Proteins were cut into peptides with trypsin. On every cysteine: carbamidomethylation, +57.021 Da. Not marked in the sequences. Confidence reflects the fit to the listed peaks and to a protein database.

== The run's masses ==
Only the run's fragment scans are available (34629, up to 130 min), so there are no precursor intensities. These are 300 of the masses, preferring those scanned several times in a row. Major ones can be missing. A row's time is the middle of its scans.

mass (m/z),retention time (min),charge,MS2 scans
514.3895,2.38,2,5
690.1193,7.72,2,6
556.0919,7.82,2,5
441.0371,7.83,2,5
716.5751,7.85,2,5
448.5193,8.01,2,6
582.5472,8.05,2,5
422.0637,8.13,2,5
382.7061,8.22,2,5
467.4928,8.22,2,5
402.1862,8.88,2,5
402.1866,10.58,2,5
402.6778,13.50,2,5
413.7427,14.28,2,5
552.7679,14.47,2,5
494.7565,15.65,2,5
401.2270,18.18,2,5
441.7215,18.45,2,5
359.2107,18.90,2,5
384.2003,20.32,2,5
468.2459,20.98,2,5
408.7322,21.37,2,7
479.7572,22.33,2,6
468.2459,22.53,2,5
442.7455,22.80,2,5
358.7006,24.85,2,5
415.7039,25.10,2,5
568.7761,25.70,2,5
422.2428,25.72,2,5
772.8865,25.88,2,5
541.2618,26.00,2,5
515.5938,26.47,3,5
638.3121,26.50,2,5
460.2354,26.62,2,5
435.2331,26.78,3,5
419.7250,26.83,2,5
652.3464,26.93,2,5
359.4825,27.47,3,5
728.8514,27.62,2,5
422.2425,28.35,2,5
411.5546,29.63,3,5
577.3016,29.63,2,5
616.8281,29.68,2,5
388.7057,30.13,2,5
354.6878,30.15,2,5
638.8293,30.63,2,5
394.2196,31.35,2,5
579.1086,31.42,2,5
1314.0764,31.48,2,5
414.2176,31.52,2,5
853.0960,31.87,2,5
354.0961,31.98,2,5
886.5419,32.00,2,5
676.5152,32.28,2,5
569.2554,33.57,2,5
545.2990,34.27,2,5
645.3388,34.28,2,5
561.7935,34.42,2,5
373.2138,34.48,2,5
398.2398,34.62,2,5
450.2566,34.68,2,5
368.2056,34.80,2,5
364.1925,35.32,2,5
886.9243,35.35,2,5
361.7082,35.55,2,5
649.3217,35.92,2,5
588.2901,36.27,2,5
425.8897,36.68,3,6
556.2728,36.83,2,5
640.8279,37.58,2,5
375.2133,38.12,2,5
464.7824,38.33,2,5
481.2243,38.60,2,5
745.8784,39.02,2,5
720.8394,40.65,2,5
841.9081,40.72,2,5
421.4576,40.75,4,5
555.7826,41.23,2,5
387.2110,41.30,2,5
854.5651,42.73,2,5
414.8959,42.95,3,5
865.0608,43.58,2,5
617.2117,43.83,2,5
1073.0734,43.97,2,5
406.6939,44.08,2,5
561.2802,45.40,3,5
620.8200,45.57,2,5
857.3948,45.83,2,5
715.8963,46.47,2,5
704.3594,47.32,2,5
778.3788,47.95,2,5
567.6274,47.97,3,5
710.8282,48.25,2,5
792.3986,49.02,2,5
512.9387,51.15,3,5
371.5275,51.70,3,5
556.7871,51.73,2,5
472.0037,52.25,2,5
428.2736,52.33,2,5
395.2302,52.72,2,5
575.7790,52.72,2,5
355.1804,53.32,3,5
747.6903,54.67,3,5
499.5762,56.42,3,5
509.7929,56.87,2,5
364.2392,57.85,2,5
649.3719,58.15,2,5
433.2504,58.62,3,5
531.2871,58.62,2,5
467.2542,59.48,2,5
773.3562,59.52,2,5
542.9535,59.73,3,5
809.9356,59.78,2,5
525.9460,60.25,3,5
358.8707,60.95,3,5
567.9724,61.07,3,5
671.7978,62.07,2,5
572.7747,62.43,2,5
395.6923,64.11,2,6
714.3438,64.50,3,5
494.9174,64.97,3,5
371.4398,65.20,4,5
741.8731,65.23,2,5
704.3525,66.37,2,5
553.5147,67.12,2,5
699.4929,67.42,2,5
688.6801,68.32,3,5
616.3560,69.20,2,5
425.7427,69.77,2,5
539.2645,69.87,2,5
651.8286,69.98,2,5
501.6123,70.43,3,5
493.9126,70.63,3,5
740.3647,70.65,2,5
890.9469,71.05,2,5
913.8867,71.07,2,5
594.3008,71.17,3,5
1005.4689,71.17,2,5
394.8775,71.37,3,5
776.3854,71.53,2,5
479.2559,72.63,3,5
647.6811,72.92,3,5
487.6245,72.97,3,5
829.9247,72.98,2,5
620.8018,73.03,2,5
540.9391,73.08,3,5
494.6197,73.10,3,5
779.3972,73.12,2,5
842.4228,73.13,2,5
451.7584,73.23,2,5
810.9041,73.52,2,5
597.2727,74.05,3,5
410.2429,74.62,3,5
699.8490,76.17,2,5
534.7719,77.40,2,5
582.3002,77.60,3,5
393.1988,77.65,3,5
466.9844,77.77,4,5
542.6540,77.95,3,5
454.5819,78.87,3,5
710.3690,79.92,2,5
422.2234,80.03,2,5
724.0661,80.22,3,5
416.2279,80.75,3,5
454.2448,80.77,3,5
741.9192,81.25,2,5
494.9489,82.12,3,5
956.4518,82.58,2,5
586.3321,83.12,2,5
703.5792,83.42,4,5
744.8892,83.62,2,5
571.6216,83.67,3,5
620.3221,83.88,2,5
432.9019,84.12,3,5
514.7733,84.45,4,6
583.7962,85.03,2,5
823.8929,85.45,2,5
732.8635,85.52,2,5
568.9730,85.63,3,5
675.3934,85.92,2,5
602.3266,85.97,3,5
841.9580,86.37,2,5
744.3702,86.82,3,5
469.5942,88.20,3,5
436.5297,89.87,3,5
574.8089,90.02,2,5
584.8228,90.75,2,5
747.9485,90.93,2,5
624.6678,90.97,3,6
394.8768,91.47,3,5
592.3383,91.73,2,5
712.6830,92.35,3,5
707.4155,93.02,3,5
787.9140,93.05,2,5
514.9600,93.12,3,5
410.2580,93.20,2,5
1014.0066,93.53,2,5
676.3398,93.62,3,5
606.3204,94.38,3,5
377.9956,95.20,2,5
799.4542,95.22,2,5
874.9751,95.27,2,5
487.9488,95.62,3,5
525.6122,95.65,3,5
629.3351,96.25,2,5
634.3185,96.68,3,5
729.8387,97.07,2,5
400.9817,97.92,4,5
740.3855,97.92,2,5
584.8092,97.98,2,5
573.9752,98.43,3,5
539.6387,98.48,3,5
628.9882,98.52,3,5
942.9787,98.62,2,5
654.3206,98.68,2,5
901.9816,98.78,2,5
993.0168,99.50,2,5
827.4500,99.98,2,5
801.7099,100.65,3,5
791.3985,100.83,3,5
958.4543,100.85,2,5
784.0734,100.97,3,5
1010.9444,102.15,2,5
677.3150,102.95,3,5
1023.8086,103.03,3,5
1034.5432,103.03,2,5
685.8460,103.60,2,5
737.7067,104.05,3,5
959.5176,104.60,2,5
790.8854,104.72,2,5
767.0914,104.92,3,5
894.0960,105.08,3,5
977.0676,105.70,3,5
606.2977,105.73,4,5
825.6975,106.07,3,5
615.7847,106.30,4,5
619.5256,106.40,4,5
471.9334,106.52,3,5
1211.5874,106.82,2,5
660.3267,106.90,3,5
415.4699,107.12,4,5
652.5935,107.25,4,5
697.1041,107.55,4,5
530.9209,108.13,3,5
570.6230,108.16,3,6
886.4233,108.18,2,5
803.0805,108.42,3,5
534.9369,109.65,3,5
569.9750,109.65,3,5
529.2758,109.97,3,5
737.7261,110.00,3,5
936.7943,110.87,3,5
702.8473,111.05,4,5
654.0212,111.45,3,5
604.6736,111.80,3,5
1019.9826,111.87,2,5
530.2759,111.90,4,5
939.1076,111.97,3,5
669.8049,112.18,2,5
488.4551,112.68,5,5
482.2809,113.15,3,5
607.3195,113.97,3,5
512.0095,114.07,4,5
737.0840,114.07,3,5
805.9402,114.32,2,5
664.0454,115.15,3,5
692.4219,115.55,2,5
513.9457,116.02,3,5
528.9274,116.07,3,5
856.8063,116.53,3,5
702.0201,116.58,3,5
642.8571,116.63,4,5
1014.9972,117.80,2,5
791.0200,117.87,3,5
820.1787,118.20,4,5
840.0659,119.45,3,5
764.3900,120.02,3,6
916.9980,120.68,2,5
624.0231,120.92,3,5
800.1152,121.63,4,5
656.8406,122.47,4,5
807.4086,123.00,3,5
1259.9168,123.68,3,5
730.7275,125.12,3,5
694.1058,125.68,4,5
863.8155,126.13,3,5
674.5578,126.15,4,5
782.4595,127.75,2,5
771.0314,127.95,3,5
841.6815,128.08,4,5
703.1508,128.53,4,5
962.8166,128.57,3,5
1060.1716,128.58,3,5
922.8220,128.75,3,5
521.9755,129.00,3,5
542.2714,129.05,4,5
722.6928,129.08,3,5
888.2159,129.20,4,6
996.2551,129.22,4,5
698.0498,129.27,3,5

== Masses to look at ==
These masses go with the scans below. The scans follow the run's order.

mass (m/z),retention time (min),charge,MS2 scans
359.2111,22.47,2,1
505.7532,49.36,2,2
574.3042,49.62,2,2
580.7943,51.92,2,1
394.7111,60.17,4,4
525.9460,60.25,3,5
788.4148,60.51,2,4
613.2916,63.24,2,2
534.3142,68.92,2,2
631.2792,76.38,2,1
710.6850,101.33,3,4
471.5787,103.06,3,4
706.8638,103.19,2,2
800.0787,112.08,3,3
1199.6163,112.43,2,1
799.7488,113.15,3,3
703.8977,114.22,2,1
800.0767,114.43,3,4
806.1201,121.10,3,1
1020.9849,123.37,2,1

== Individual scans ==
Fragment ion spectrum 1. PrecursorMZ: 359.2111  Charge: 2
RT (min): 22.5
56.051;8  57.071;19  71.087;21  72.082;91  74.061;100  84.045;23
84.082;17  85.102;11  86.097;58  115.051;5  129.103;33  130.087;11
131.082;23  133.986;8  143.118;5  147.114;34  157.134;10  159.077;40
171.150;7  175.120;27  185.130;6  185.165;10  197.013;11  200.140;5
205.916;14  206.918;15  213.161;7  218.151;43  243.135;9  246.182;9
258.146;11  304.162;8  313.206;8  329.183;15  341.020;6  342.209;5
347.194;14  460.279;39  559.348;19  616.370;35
Peak identities: 72.08 (immonium V), 74.06 (a1), 84.05 (immonium E-H2O), 84.08 (immonium K-NH3), 86.10 (immonium L/I), 129.10 (y1-H2O), 130.09 (y1-NH3), 131.08 (a2), 147.11 (y1), 159.08 (b2), 185.17 (int VL-CO), 200.14 (y2-H2O), 213.16 (int VL), 218.15 (y2), 243.14 (int LE), 258.15 (b3), 329.18 (y3-H2O), 347.19 (y3), 460.28 (y4), 559.35 (y5), 616.37 (y6)
Interpretation: TGVLEAK, 0.99

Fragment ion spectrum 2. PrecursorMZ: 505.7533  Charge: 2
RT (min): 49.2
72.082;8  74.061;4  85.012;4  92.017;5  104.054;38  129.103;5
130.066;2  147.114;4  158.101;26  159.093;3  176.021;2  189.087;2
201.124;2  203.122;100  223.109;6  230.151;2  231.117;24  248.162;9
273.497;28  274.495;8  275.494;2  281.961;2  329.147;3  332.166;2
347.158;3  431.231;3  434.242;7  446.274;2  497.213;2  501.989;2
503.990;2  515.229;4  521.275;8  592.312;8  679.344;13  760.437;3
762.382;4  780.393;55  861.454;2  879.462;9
Peak identities: 72.08 (immonium V), 74.06 (immonium T), 104.05 (immonium M), 129.10 (y1-H2O), 147.11 (y1), 159.09 (immonium W), 189.09 (int TS), 201.12 (int VT), 203.12 (a2), 230.15 (y2-H2O), 231.12 (b2), 248.16 (y2), 332.17 (b3), 347.16 (int TSAS), 431.23 (y8-H2O 2+), 434.24 (y3), 521.28 (y4), 592.31 (y5), 679.34 (y6), 762.38 (y7-H2O), 780.39 (y7), 861.45 (y8-H2O), 879.46 (y8)
Interpretation: MVTSASWTK, 0.99

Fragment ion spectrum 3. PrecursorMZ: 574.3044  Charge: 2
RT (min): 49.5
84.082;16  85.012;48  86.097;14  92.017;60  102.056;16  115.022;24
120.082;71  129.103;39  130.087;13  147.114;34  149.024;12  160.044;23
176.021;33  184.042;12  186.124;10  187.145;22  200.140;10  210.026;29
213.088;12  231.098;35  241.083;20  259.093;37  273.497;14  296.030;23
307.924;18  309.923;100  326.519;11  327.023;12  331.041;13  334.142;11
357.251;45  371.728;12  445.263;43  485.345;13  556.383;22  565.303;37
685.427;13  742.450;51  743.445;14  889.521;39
Peak identities: 84.08 (immonium K-NH3), 86.10 (immonium L/I), 102.06 (a1), 120.08 (immonium F), 129.10 (y1-H2O), 130.09 (y1-NH3), 147.11 (y1), 200.14 (int AK), 231.10 (a2), 241.08 (b2-H2O), 259.09 (b2), 334.14 (int EFG), 357.25 (y3), 371.73 (y7 2+), 445.26 (y8 2+), 485.35 (y4), 556.38 (y5), 565.30 (precursor-H2O 2+), 685.43 (y6), 742.45 (y7), 889.52 (y8)
Interpretation: EEFGEAKPLK, 0.99

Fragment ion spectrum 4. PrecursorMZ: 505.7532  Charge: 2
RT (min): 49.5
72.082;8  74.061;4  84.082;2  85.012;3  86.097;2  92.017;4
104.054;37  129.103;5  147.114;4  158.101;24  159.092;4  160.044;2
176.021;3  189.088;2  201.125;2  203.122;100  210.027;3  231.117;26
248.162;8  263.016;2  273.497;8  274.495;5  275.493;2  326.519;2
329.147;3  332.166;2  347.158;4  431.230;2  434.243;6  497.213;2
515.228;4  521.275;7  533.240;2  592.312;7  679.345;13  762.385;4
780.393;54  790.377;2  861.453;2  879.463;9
The same precursor as scan 2 and at about the same time. The peaks in common include that scan's y1, y2, y3, y4, y5, y6, y7 and y8.
Peak identities: 72.08 (immonium V), 74.06 (immonium T), 84.08 (immonium K-NH3), 104.05 (immonium M), 129.10 (y1-H2O), 147.11 (y1), 159.09 (immonium W), 189.09 (int TS), 201.13 (int VT), 203.12 (a2), 231.12 (b2), 248.16 (y2), 332.17 (b3), 347.16 (int TSAS), 431.23 (y8-H2O 2+), 434.24 (y3), 521.28 (y4), 592.31 (y5), 679.35 (y6), 762.39 (y7-H2O), 780.39 (y7), 861.45 (y8-H2O), 879.46 (y8)
Interpretation: MVTSASWTK, 0.99

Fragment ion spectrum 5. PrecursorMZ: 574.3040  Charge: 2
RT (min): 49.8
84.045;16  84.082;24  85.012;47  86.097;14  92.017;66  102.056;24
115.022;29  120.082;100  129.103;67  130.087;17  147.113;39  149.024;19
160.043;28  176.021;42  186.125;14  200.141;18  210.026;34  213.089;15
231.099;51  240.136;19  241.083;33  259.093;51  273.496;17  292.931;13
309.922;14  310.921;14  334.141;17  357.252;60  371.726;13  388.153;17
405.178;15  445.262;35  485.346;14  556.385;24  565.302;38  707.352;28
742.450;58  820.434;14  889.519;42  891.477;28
Same precursor as scan 3 and at about the same time. Shared peaks include scan 3's y1, y3, y4, y5, y7, y7 2+, y8 and y8 2+.
Peak identities: 84.05 (immonium E-H2O), 84.08 (immonium K-NH3), 86.10 (immonium L/I), 102.06 (a1), 120.08 (immonium F), 129.10 (y1-H2O), 130.09 (y1-NH3), 147.11 (y1), 200.14 (int AK), 231.10 (a2), 241.08 (b2-H2O), 259.09 (b2), 334.14 (int EFG), 357.25 (y3), 371.73 (y7 2+), 388.15 (b3-H2O), 405.18 (int FGEA), 445.26 (y8 2+), 485.35 (y4), 556.39 (y5), 565.30 (precursor-H2O 2+), 742.45 (y7), 889.52 (y8)
Interpretation: EEFGEAKPLK, 0.99

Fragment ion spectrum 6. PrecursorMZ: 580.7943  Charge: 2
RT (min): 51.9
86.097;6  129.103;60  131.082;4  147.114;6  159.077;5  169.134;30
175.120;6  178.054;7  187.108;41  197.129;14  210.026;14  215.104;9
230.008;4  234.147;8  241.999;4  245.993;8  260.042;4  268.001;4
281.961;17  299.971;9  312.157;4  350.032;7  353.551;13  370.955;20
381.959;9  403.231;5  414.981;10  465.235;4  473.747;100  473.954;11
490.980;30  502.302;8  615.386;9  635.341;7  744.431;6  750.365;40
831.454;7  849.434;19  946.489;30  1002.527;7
Peak identities: 86.10 (immonium L/I), 129.10 (y1-H2O), 147.11 (y1), 169.13 (int VP-CO), 187.11 (a2), 197.13 (int VP), 215.10 (b2), 234.15 (y2), 312.16 (b3), 465.24 (y9-NH3 2+), 473.75 (y9 2+), 635.34 (y6), 750.37 (y7), 849.43 (y8), 946.49 (y9)
Interpretation: DVPVDNSSLSK, 0.99

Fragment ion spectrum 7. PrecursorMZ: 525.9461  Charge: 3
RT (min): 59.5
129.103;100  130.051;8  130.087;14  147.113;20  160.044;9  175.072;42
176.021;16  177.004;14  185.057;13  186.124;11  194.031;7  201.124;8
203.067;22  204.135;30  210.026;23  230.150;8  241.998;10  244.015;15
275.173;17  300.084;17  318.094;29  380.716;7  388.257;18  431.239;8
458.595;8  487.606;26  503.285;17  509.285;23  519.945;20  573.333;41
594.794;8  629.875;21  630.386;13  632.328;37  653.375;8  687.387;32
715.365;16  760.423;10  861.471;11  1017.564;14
Peak identities: 129.10 (y1-H2O), 130.09 (y1-NH3), 147.11 (y1), 175.07 (a2), 185.06 (b2-H2O), 186.12 (y2-H2O), 201.12 (int VT), 203.07 (b2), 204.14 (y2), 230.15 (int TK), 275.17 (y3), 300.08 (b3-H2O), 318.09 (b3), 380.72 (y7 2+), 388.26 (y4), 431.24 (y8 2+), 458.60 (y13 3+), 487.61 (y14 3+), 503.29 (y5), 509.29 (y10 2+), 519.95 (precursor-H2O 3+), 573.33 (y11 2+), 594.79 (b11 2+), 629.88 (y12 2+), 632.33 (y6), 687.39 (y13 2+), 715.37 (b7), 760.42 (y7), 861.47 (y8), 1017.56 (y10)
Interpretation: DSDIKGVTKEDLAGK, 0.99

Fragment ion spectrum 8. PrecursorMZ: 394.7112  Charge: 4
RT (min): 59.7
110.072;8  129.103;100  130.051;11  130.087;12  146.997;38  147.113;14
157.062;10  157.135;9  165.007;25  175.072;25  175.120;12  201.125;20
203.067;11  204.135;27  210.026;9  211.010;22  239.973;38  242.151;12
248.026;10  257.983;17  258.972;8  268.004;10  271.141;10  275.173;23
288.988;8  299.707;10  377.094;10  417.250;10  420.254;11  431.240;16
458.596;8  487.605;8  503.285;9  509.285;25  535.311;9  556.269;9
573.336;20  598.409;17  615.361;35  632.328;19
Same neutral mass as scan 7, at another charge and at about the same time. Shared peaks include scan 7's y3, y5, y6, y8 2+, y10 2+, y11 2+, y13 3+ and y14 3+.
Peak identities: 129.10 (y1-H2O), 130.09 (y1-NH3), 147.11 (y1), 175.07 (a2), 203.07 (b2), 204.14 (y2), 242.15 (int LAG), 275.17 (y3), 420.25 (y12 3+), 431.24 (y8 2+), 458.60 (y13 3+), 487.61 (y14 3+), 503.29 (y5), 509.29 (y10 2+), 573.34 (y11 2+), 632.33 (y6)
Interpretation: DSDIKGVTKEDLAGK, 0.99

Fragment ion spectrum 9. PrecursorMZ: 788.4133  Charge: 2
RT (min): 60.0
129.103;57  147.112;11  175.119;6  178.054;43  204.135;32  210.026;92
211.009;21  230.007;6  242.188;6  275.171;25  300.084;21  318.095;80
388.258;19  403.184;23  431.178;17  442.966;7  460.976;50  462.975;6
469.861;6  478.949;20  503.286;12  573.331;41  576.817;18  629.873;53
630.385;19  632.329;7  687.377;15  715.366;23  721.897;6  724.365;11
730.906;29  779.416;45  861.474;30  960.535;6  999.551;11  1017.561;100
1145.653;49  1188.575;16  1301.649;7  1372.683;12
The same neutral mass as scan 8, at another charge and at about the same time. The peaks in common include that scan's y1, y2, y3, y5, y6 and y11 2+.
Peak identities: 129.10 (y1-H2O), 147.11 (y1), 204.14 (y2), 242.19 (int IK), 275.17 (y3), 300.08 (b3-H2O), 318.10 (b3), 388.26 (y4), 403.18 (a4), 431.18 (b4), 503.29 (y5), 573.33 (y11 2+), 629.87 (y12 2+), 632.33 (y6), 687.38 (y13 2+), 715.37 (b7), 721.90 (y14-H2O 2+), 730.91 (y14 2+), 779.42 (precursor-H2O 2+), 861.47 (y8), 960.54 (y9), 999.55 (y10-H2O), 1017.56 (y10), 1145.65 (y11), 1188.58 (b11), 1301.65 (b12), 1372.68 (b13)
Interpretation: DSDIKGVTKEDLAGK, 0.99

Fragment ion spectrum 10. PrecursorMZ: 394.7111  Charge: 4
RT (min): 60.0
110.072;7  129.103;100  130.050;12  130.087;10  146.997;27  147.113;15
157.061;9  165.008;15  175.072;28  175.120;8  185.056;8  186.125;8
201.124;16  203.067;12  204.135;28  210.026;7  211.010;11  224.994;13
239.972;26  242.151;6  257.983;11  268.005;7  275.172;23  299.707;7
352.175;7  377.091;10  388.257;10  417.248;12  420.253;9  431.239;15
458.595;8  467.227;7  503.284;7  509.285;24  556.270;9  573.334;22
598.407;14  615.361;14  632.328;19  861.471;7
The same precursor as scan 8 and at about the same time. Shared peaks include that scan's y3, y5, y6, y8 2+, y10 2+, y11 2+, y12 3+ and y13 3+.
Peak identities: 129.10 (y1-H2O), 130.09 (y1-NH3), 147.11 (y1), 175.07 (a2), 185.06 (b2-H2O), 186.13 (y2-H2O), 201.12 (int VT), 203.07 (b2), 204.14 (y2), 242.15 (int LAG), 275.17 (y3), 388.26 (y4), 420.25 (y12 3+), 431.24 (y8 2+), 458.60 (y13 3+), 503.28 (y5), 509.29 (y10 2+), 573.33 (y11 2+), 632.33 (y6), 861.47 (y8)
Interpretation: DSDIKGVTKEDLAGK, 0.99

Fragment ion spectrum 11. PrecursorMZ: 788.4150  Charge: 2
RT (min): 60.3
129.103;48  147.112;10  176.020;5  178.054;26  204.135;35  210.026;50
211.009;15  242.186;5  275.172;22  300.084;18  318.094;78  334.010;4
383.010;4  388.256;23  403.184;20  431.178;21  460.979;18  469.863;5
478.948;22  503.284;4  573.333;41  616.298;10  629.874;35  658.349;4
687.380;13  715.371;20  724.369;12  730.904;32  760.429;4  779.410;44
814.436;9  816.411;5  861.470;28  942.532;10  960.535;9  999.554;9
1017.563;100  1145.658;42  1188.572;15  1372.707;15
Same neutral mass as scan 10, at another charge and at about the same time. Shared peaks include that scan's y1, y2, y3, y4, y5, y8 and y11 2+.
Peak identities: 129.10 (y1-H2O), 147.11 (y1), 204.14 (y2), 242.19 (int IK), 275.17 (y3), 300.08 (b3-H2O), 318.09 (b3), 388.26 (y4), 403.18 (a4), 431.18 (b4), 503.28 (y5), 573.33 (y11 2+), 616.30 (b6), 629.87 (y12 2+), 687.38 (y13 2+), 715.37 (b7), 730.90 (y14 2+), 760.43 (y7), 779.41 (precursor-H2O 2+), 816.41 (b8), 861.47 (y8), 942.53 (y9-H2O), 960.54 (y9), 999.55 (y10-H2O), 1017.56 (y10), 1145.66 (y11), 1188.57 (b11), 1372.71 (b13)
Interpretation: DSDIKGVTKEDLAGK, 0.99

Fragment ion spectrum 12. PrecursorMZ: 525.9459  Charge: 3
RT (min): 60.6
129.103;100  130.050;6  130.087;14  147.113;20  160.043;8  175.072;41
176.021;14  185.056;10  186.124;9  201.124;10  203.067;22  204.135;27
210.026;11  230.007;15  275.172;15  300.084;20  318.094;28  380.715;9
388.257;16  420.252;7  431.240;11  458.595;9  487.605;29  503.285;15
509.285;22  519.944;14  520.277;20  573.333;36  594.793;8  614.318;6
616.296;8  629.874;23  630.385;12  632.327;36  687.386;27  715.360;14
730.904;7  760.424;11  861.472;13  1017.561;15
Same neutral mass as scan 8, at another charge. Recurring here: that scan's y5, y6, y8 2+, y10 2+, y11 2+, y12 3+, y13 3+ and y14 3+.
Peak identities: 129.10 (y1-H2O), 130.09 (y1-NH3), 147.11 (y1), 175.07 (a2), 185.06 (b2-H2O), 186.12 (y2-H2O), 201.12 (int VT), 203.07 (b2), 204.14 (y2), 275.17 (y3), 300.08 (b3-H2O), 318.09 (b3), 380.72 (y7 2+), 388.26 (y4), 420.25 (y12 3+), 431.24 (y8 2+), 458.60 (y13 3+), 487.61 (y14 3+), 503.29 (y5), 509.29 (y10 2+), 519.94 (precursor-H2O 3+), 520.28 (precursor-NH3 3+), 573.33 (y11 2+), 594.79 (b11 2+), 614.32 (y6-H2O), 616.30 (b6), 629.87 (y12 2+), 632.33 (y6), 687.39 (y13 2+), 715.36 (b7), 730.90 (y14 2+), 760.42 (y7), 861.47 (y8), 1017.56 (y10)
Interpretation: DSDIKGVTKEDLAGK, 0.99

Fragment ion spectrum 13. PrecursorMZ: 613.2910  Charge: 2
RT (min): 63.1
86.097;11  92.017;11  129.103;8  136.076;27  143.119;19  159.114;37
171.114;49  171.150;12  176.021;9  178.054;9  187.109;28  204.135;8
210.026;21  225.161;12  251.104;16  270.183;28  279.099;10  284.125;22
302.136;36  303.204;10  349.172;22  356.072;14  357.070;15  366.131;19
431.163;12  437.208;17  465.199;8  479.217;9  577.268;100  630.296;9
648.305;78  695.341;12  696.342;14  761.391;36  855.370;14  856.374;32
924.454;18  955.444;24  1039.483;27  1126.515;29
Peak identities: 86.10 (immonium L/I), 129.10 (y1-H2O), 136.08 (immonium Y), 159.11 (a2), 187.11 (b2), 251.10 (int DY-CO), 279.10 (int DY), 284.13 (b3-H2O), 302.14 (b3), 349.17 (y3), 366.13 (int SDY), 431.16 (int PMSD), 437.21 (a4), 465.20 (b4), 479.22 (int SDYI), 577.27 (y5), 630.30 (y6-H2O), 648.31 (y6), 761.39 (y7), 924.45 (y8), 1039.48 (y9), 1126.52 (y10)
Interpretation: VSDYIAPMSDK, 0.99
Further peaks fit a co-eluting peptide: VAVVCGYGDVGK (2+, m/z 612.31): 171.11 (b2), 204.14 (y2), 270.18 (b3), 303.20 (y3), 695.34 (y7), 855.37 (y8)

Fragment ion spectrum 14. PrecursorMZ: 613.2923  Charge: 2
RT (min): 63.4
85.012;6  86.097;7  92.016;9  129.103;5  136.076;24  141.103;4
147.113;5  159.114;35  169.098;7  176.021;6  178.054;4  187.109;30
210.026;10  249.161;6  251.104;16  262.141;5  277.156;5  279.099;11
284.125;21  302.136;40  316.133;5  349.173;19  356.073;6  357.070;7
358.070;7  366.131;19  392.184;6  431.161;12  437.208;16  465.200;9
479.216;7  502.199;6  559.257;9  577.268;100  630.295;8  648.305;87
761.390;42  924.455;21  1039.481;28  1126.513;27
The same precursor as scan 13 and at about the same time. Recurring here: that scan's b4, y3, y5, y6, y7, y8, y9 and y10.
Peak identities: 86.10 (immonium L/I), 129.10 (y1-H2O), 136.08 (immonium Y), 147.11 (y1), 159.11 (a2), 169.10 (b2-H2O), 187.11 (b2), 249.16 (int YI-CO), 251.10 (int DY-CO), 262.14 (y2), 277.16 (int YI), 279.10 (int DY), 284.13 (b3-H2O), 302.14 (b3), 316.13 (int PMS), 349.17 (y3), 366.13 (int SDY), 392.18 (int DYI), 431.16 (int PMSD), 437.21 (a4), 465.20 (b4), 479.22 (int SDYI), 559.26 (y5-H2O), 577.27 (y5), 630.30 (y6-H2O), 648.31 (y6), 761.39 (y7), 924.46 (y8), 1039.48 (y9), 1126.51 (y10)
Interpretation: VSDYIAPMSDK, 0.99

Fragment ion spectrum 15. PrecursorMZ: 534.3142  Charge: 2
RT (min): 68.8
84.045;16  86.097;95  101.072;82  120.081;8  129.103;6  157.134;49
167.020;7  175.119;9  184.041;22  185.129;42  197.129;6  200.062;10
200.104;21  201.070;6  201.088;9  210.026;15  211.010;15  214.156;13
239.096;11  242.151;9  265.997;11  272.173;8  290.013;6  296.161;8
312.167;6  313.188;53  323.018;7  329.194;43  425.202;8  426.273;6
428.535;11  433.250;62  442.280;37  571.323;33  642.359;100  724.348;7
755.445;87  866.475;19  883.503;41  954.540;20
Peak identities: 84.05 (immonium E-H2O), 86.10 (immonium L/I), 101.07 (immonium Q), 157.13 (a2), 175.12 (y1), 185.13 (b2), 200.10 (int AQ), 201.09 (int AE), 214.16 (int QL-CO), 242.15 (int QL), 272.17 (y2), 296.16 (b3-NH3), 312.17 (y3-NH3), 313.19 (b3), 329.19 (y3), 426.27 (b4), 433.25 (y8-H2O 2+), 442.28 (y4), 571.32 (y5), 642.36 (y6), 755.45 (y7), 866.48 (y8-NH3), 883.50 (y8), 954.54 (y9)
Interpretation: LAQLAEIGPR, 0.99

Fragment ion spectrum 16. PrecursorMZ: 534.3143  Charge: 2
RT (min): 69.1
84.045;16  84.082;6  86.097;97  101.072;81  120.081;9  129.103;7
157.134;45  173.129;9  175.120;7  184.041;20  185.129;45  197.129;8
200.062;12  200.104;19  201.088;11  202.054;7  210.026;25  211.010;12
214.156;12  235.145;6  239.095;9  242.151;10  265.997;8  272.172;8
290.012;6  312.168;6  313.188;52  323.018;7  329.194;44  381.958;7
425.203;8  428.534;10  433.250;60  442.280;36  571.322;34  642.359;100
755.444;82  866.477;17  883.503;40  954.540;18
The same precursor as scan 15 and at about the same time. Shared peaks include that scan's y2, y3, y4, y5, y6, y7, y8 and y9.
Peak identities: 84.05 (immonium E-H2O), 86.10 (immonium L/I), 101.07 (immonium Q), 157.13 (a2), 175.12 (y1), 185.13 (b2), 200.10 (int AQ), 201.09 (int AE), 214.16 (int QL-CO), 242.15 (int QL), 272.17 (y2), 312.17 (y3-NH3), 313.19 (b3), 329.19 (y3), 433.25 (y8-H2O 2+), 442.28 (y4), 571.32 (y5), 642.36 (y6), 755.44 (y7), 866.48 (y8-NH3), 883.50 (y8), 954.54 (y9)
Interpretation: LAQLAEIGPR, 0.99

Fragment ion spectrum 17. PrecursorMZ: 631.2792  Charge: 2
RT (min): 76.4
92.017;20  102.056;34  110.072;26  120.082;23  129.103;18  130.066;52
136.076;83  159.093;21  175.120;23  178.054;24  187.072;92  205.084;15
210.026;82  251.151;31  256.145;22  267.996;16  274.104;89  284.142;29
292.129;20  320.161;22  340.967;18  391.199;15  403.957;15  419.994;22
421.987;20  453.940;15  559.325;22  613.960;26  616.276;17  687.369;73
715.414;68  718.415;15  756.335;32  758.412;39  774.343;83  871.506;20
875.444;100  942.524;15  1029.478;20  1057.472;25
Peak identities: 102.06 (immonium E), 110.07 (immonium H), 136.08 (immonium Y), 159.09 (immonium W), 187.07 (y2-H2O), 205.08 (y2), 251.15 (b2), 616.28 (b5), 756.34 (b7-H2O), 774.34 (b7), 1029.48 (a9), 1057.47 (b9)
Interpretation: LHSDYTGPWEG, 0.90

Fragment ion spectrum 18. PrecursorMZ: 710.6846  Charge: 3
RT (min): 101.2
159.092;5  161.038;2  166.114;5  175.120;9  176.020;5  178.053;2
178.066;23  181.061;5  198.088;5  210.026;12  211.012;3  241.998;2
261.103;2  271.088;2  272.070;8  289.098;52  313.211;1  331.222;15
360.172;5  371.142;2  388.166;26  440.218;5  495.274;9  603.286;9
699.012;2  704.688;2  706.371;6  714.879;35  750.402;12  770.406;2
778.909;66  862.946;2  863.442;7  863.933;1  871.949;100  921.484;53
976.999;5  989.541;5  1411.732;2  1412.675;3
Peak identities: 159.09 (immonium W), 166.11 (y2 2+), 175.12 (y1), 261.10 (a2), 271.09 (b2-H2O), 272.07 (b2-NH3), 289.10 (b2), 313.21 (y2-H2O), 331.22 (y2), 360.17 (a3), 371.14 (b3-NH3), 388.17 (b3), 440.22 (int PNLD), 495.27 (y8 2+), 704.69 (precursor-H2O 3+), 706.37 (y12-NH3 2+), 714.88 (y12 2+), 750.40 (y13 2+), 778.91 (y14 2+), 862.95 (y15-H2O 2+), 863.44 (y15-NH3 2+), 871.95 (y15 2+), 921.48 (y16 2+), 977.00 (y17-NH3 2+), 989.54 (y8), 1411.73 (y12-NH3)
Interpretation: CQVWGAPNLDTTELVDRR, 0.90

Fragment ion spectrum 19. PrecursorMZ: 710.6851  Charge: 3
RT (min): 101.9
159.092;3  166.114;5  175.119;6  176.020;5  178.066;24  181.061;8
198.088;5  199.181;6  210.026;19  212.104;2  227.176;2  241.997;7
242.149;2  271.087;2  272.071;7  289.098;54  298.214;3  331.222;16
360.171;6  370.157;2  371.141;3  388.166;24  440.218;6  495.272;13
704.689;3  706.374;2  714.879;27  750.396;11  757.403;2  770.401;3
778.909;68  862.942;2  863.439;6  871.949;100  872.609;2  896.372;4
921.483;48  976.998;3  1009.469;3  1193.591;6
Same precursor as scan 18. The peaks in common include that scan's y2, y2 2+, y8 2+, y12 2+, y13 2+, y14 2+, y15 2+ and y16 2+.
Peak identities: 159.09 (immonium W), 166.11 (y2 2+), 175.12 (y1), 212.10 (int PN), 271.09 (b2-H2O), 272.07 (b2-NH3), 289.10 (b2), 331.22 (y2), 360.17 (a3), 370.16 (b3-H2O), 371.14 (b3-NH3), 388.17 (b3), 440.22 (int PNLD), 495.27 (y8 2+), 704.69 (precursor-H2O 3+), 714.88 (y12 2+), 750.40 (y13 2+), 778.91 (y14 2+), 862.94 (y15-H2O 2+), 863.44 (y15-NH3 2+), 871.95 (y15 2+), 896.37 (b8-NH3), 921.48 (y16 2+), 977.00 (y17-NH3 2+), 1009.47 (b9-NH3)
Interpretation: CQVWGAPNLDTTELVDRR, 0.90

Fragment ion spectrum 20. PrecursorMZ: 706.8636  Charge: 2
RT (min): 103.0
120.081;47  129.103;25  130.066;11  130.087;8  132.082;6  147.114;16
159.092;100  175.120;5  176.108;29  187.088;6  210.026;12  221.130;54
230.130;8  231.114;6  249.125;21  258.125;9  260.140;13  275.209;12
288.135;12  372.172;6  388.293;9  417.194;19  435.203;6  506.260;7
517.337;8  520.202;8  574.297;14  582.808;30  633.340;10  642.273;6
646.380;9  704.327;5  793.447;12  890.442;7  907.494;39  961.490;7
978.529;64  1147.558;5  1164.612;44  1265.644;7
Peak identities: 120.08 (immonium F), 129.10 (y1-H2O), 130.09 (y1-NH3), 147.11 (y1), 159.09 (immonium W), 221.13 (a2), 230.13 (int WA-CO), 231.11 (b2-H2O), 249.13 (b2), 258.13 (int WA), 260.14 (int TW-CO), 275.21 (y2), 288.14 (int TW), 388.29 (y3), 417.19 (b3-H2O), 435.20 (b3), 517.34 (y4), 574.30 (y9-NH3 2+), 582.81 (y9 2+), 633.34 (y10 2+), 646.38 (y5), 793.45 (y6), 907.49 (y7), 978.53 (y8), 1164.61 (y9)
Interpretation: FTWANFEELKK, 0.99

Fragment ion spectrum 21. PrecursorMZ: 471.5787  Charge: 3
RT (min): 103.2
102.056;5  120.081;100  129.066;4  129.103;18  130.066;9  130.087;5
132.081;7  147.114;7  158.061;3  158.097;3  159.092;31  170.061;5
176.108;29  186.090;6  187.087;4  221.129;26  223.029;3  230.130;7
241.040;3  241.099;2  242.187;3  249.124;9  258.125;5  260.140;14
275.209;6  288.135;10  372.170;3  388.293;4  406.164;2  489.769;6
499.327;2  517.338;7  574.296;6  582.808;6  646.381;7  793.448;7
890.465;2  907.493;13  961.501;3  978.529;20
Same neutral mass as scan 20, in a different charge state and at about the same time. Recurring here: scan 20's y2, y3, y4, y5, y6, y7, y8 and y9 2+.
Peak identities: 102.06 (immonium E), 120.08 (immonium F), 129.10 (y1-H2O), 130.09 (y1-NH3), 147.11 (y1), 159.09 (immonium W), 221.13 (a2), 230.13 (int WA-CO), 242.19 (int LK), 249.12 (b2), 258.13 (int WA), 260.14 (int TW-CO), 275.21 (y2), 288.14 (int TW), 372.17 (int WAN), 388.29 (y3), 406.16 (int FEE), 489.77 (y8 2+), 499.33 (y4-H2O), 517.34 (y4), 574.30 (y9-NH3 2+), 582.81 (y9 2+), 646.38 (y5), 793.45 (y6), 890.47 (y7-NH3), 907.49 (y7), 961.50 (y8-NH3), 978.53 (y8)
Interpretation: FTWANFEELKK, 0.99

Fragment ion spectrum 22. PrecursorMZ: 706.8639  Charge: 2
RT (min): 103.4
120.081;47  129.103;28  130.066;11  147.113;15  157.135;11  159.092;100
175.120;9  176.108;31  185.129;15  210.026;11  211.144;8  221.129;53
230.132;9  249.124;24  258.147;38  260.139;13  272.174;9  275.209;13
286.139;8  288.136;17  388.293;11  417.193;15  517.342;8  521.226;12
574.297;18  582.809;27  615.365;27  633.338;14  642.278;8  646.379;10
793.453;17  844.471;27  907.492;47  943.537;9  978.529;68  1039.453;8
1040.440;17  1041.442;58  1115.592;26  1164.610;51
The same precursor as scan 20 and at about the same time. The peaks in common include that scan's y3, y5, y6, y7, y8, y9, y9 2+ and y10 2+.
Peak identities: 120.08 (immonium F), 129.10 (y1-H2O), 147.11 (y1), 159.09 (immonium W), 221.13 (a2), 249.12 (b2), 260.14 (int TW-CO), 275.21 (y2), 288.14 (int TW), 388.29 (y3), 417.19 (b3-H2O), 574.30 (y9-NH3 2+), 582.81 (y9 2+), 633.34 (y10 2+), 646.38 (y5), 793.45 (y6), 907.49 (y7), 978.53 (y8), 1164.61 (y9)
Interpretation: FTWANFEELKK, 0.99

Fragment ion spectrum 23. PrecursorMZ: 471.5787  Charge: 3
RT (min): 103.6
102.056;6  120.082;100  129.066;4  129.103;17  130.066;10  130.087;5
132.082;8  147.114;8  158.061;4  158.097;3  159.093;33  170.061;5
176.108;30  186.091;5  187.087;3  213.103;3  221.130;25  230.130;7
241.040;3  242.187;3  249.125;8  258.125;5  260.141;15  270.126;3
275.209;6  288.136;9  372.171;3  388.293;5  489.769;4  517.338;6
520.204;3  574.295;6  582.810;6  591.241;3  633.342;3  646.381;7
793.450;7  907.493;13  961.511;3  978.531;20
Same precursor as scan 21 and at about the same time. Recurring here: that scan's y3, y4, y5, y6, y7, y8, y8 2+ and y9 2+.
Peak identities: 102.06 (immonium E), 120.08 (immonium F), 129.10 (y1-H2O), 130.09 (y1-NH3), 147.11 (y1), 159.09 (immonium W), 221.13 (a2), 230.13 (int WA-CO), 242.19 (int LK), 249.13 (b2), 258.13 (int WA), 260.14 (int TW-CO), 270.13 (int TW-H2O), 275.21 (y2), 288.14 (int TW), 372.17 (int WAN), 388.29 (y3), 489.77 (y8 2+), 517.34 (y4), 520.20 (int NFEE), 574.30 (y9-NH3 2+), 582.81 (y9 2+), 646.38 (y5), 793.45 (y6), 907.49 (y7), 961.51 (y8-NH3), 978.53 (y8)
Interpretation: FTWANFEELKK, 0.99

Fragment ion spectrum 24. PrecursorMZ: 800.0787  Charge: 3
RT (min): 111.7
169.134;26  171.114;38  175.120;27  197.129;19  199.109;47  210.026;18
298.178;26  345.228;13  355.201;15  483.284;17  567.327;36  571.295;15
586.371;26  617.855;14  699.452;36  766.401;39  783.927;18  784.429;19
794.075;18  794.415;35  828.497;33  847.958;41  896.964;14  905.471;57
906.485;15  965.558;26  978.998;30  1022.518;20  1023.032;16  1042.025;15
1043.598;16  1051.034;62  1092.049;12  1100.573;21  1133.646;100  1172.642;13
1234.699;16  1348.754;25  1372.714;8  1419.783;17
Peak identities: 169.13 (int PV-CO), 171.11 (a2), 175.12 (y1), 197.13 (int PV), 199.11 (b2), 298.18 (b3), 345.23 (y3), 355.20 (b4), 483.28 (y9 2+), 567.33 (y11 2+), 571.30 (b6-H2O), 586.37 (y6), 617.86 (y12 2+), 699.45 (y7), 766.40 (y23 3+), 783.93 (y15 2+), 784.43 (y15 2+ iso1), 794.08 (precursor-H2O 3+), 794.42 (precursor-NH3 3+), 828.50 (y8), 847.96 (y17 2+), 896.96 (y18-NH3 2+), 905.47 (y18 2+), 965.56 (y9), 979.00 (y19 2+), 1022.52 (y20 2+), 1042.03 (y21-H2O 2+), 1051.03 (y21 2+), 1092.05 (y22-NH3 2+), 1100.57 (y22 2+), 1133.65 (y11), 1234.70 (y12), 1348.75 (y13), 1419.78 (y14)
Interpretation: TPVGSFN[+0.9840]GAFANTPAHELGAIAVR, 0.99

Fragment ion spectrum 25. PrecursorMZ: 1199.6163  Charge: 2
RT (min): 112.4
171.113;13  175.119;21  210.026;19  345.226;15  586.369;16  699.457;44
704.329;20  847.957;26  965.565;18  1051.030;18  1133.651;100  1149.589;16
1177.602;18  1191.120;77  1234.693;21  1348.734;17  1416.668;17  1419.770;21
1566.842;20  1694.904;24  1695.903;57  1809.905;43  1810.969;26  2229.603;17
The same neutral mass as scan 24, at another charge. Recurring here: that scan's y7, y9, y11, y12, y13, y14, y17 2+ and y21 2+.
Peak identities: 171.11 (a2), 175.12 (y1), 345.23 (y3), 586.37 (y6), 699.46 (y7), 704.33 (b7), 847.96 (y17 2+), 965.57 (y9), 1051.03 (y21 2+), 1133.65 (y11), 1234.69 (y12), 1348.73 (y13), 1419.77 (y14), 1566.84 (y15), 1694.90 (y17)
Interpretation: TPVGSFN[+0.9840]GAFANTPAHELGAIAVR, 0.99

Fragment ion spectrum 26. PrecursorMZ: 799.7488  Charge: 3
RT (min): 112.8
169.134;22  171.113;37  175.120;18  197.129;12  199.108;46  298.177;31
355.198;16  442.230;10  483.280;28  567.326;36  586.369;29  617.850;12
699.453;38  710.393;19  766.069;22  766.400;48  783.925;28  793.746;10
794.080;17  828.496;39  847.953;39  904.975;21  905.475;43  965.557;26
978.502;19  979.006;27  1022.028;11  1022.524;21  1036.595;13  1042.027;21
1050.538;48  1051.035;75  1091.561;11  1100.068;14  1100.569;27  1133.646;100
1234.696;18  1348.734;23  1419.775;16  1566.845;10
Relative to scan 24, the neutral mass is about 0.99 Da lighter. Shared peaks include that scan's y11, y11 2+, y12, y12 2+, y13, y14, y15 2+ and y17 2+. Moved by the same mass, divided by the ion's charge: that scan's y18 2+ to 904.98, y19 2+ to 978.50, y20 2+ to 1022.03, y21 2+ to 1050.54, y22 2+ to 1100.07.
Peak identities: 169.13 (int PV-CO), 171.11 (a2), 175.12 (y1), 197.13 (int PV), 199.11 (b2), 298.18 (b3), 355.20 (b4), 442.23 (b5), 483.28 (y9 2+), 567.33 (y11 2+), 586.37 (y6), 617.85 (y12 2+), 699.45 (y7), 710.39 (y14 2+), 766.07 (y23 3+), 766.40 (y23 3+ iso1), 783.93 (y15 2+), 793.75 (precursor-H2O 3+), 794.08 (precursor-NH3 3+), 828.50 (y8), 847.95 (y17 2+), 904.98 (y18 2+), 905.48 (y18 2+ iso1), 965.56 (y9), 978.50 (y19 2+), 979.01 (y19 2+ iso1), 1022.03 (y20 2+), 1022.52 (y20 2+ iso1), 1036.60 (y10), 1042.03 (y21-NH3 2+), 1050.54 (y21 2+), 1051.04 (y21 2+ iso1), 1091.56 (y22-NH3 2+), 1100.07 (y22 2+), 1100.57 (y22 2+ iso1), 1133.65 (y11), 1234.70 (y12), 1348.73 (y13), 1419.78 (y14), 1566.85 (y15)
Interpretation: TPVGSFNGAFANTPAHELGAIAVR, 0.99

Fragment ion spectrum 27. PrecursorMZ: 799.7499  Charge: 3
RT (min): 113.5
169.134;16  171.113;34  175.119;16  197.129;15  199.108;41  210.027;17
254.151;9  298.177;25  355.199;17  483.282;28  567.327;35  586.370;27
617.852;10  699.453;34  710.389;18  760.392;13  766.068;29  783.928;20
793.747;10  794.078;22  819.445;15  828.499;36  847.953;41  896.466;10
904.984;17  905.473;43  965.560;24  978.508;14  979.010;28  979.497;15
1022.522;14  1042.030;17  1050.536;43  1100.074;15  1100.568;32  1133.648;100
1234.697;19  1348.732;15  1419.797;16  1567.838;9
Same precursor as scan 26. Shared peaks include scan 26's y14 2+, y15 2+, y17 2+, y18 2+, y19 2+, y21 2+, y22 2+ and y23 3+.
Peak identities: 169.13 (int PV-CO), 171.11 (a2), 175.12 (y1), 197.13 (int PV), 199.11 (b2), 254.15 (int PVG), 298.18 (b3), 355.20 (b4), 483.28 (y9 2+), 567.33 (y11 2+), 586.37 (y6), 617.85 (y12 2+), 699.45 (y7), 710.39 (y14 2+), 766.07 (y23 3+), 783.93 (y15 2+), 793.75 (precursor-H2O 3+), 794.08 (precursor-NH3 3+), 819.45 (y16 2+), 828.50 (y8), 847.95 (y17 2+), 896.47 (y18-NH3 2+), 904.98 (y18 2+), 965.56 (y9), 978.51 (y19 2+), 979.01 (y19 2+ iso1), 1042.03 (y21-NH3 2+), 1050.54 (y21 2+), 1100.07 (y22 2+), 1100.57 (y22 2+ iso1), 1133.65 (y11), 1234.70 (y12), 1348.73 (y13)
Interpretation: TPVGSFNGAFANTPAHELGAIAVR, 0.99

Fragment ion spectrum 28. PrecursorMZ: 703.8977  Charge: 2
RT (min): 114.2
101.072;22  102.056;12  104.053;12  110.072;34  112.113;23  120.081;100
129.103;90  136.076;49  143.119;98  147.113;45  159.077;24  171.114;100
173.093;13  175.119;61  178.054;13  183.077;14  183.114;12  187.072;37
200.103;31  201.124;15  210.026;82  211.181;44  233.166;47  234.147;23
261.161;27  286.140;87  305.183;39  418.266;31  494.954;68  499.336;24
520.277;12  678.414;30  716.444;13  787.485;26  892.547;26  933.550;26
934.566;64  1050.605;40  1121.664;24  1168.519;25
Peak identities: 120.08 (immonium F), 129.10 (y1-H2O), 143.12 (a2), 147.11 (y1), 159.08 (int GT), 171.11 (b2), 187.07 (int DA), 233.17 (int LF-CO), 234.15 (y2), 261.16 (int LF), 286.14 (b3), 305.18 (y3), 418.27 (y4), 678.41 (y6), 892.55 (y8), 1050.61 (y10), 1121.66 (y11)
Interpretation: GLDAGTTLFIIASK, 0.99

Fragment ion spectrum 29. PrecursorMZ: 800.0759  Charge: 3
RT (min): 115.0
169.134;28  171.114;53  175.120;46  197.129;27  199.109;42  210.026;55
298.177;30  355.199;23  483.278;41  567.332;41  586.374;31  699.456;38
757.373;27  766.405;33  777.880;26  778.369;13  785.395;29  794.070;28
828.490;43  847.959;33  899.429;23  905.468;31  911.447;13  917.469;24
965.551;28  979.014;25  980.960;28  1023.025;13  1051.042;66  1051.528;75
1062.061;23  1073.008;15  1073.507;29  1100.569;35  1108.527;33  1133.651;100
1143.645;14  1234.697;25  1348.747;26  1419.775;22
Same precursor as scan 24, but 3 min later. Shared peaks include that scan's y12, y13, y14, y17 2+, y18 2+, y19 2+, y21 2+ and y22 2+.
Peak identities: 169.13 (int PV-CO), 171.11 (a2), 175.12 (y1), 197.13 (int PV), 199.11 (b2), 298.18 (b3), 355.20 (b4), 483.28 (y9 2+), 567.33 (y11 2+), 586.37 (y6), 699.46 (y7), 794.07 (precursor-H2O 3+), 828.49 (y8), 847.96 (y17 2+), 905.47 (y18 2+), 965.55 (y9), 979.01 (y19 2+), 1051.04 (y21 2+), 1100.57 (y22 2+), 1133.65 (y11), 1234.70 (y12), 1348.75 (y13), 1419.78 (y14)
Interpretation: TPVGSFN[+0.9840]GAFANTPAHELGAIAVR, 0.98

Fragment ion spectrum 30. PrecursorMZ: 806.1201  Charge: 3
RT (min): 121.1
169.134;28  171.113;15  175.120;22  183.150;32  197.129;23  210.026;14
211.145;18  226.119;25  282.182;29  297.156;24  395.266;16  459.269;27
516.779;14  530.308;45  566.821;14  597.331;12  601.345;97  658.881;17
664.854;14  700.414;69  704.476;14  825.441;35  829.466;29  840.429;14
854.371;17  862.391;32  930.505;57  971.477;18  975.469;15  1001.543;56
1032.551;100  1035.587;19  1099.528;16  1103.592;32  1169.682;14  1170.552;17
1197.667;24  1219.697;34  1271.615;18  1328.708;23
Peak identities: 169.13 (int PV-CO), 171.11 (int VA), 175.12 (y1), 183.15 (int PI-CO), 197.13 (int PV), 211.15 (int PI), 282.18 (b3), 395.27 (b4), 459.27 (y4), 530.31 (y5), 597.33 (int PVLATD), 601.35 (y6), 700.41 (y7), 704.48 (b7), 930.51 (y9), 1001.54 (y10), 1197.67 (y12), 1219.70 (b12)
Interpretation: LAPIPVLATDIDPVATEVAAANVR, 0.98

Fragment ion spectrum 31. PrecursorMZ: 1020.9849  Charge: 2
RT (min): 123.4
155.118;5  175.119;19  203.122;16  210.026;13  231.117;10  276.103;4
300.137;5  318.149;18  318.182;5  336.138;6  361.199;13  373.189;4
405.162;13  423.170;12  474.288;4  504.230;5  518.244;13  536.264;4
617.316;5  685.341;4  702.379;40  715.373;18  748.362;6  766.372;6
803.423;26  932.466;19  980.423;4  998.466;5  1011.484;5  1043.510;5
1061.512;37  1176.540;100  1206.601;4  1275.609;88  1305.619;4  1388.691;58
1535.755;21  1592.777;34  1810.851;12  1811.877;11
Peak identities: 175.12 (y1), 203.12 (a2), 231.12 (b2), 276.10 (int SMG), 300.14 (b3-H2O), 318.15 (b3), 318.18 (int GFL), 336.14 (int MGF), 361.20 (y2), 423.17 (int SMGF), 474.29 (y3), 702.38 (y5), 748.36 (b7-H2O), 766.37 (b7), 803.42 (y6), 932.47 (y7), 1043.51 (y8-H2O), 1061.51 (y8), 1176.54 (y9), 1275.61 (y10), 1388.69 (y11), 1535.76 (y12), 1592.78 (y13), 1810.85 (y15)
Interpretation: VMSMGFLVDEETPMIWR, 0.99

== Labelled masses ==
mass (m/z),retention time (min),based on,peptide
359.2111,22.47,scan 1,TGVLEAK
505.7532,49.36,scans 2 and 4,MVTSASWTK
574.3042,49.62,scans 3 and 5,EEFGEAKPLK
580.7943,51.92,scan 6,DVPVDNSSLSK
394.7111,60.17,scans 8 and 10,DSDIKGVTKEDLAGK
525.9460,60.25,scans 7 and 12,DSDIKGVTKEDLAGK
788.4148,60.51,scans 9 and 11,DSDIKGVTKEDLAGK
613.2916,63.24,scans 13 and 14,VSDYIAPMSDK
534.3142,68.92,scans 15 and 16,LAQLAEIGPR
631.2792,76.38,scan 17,LHSDYTGPWEG
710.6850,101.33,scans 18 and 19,CQVWGAPNLDTTELVDRR
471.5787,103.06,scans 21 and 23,FTWANFEELKK
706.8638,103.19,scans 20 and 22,FTWANFEELKK
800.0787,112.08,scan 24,TPVGSFN[+0.9840]GAFANTPAHELGAIAVR
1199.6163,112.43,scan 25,TPVGSFN[+0.9840]GAFANTPAHELGAIAVR
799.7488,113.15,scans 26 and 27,TPVGSFNGAFANTPAHELGAIAVR
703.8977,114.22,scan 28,GLDAGTTLFIIASK
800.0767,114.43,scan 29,TPVGSFN[+0.9840]GAFANTPAHELGAIAVR
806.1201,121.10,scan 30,LAPIPVLATDIDPVATEVAAANVR
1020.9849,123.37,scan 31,VMSMGFLVDEETPMIWR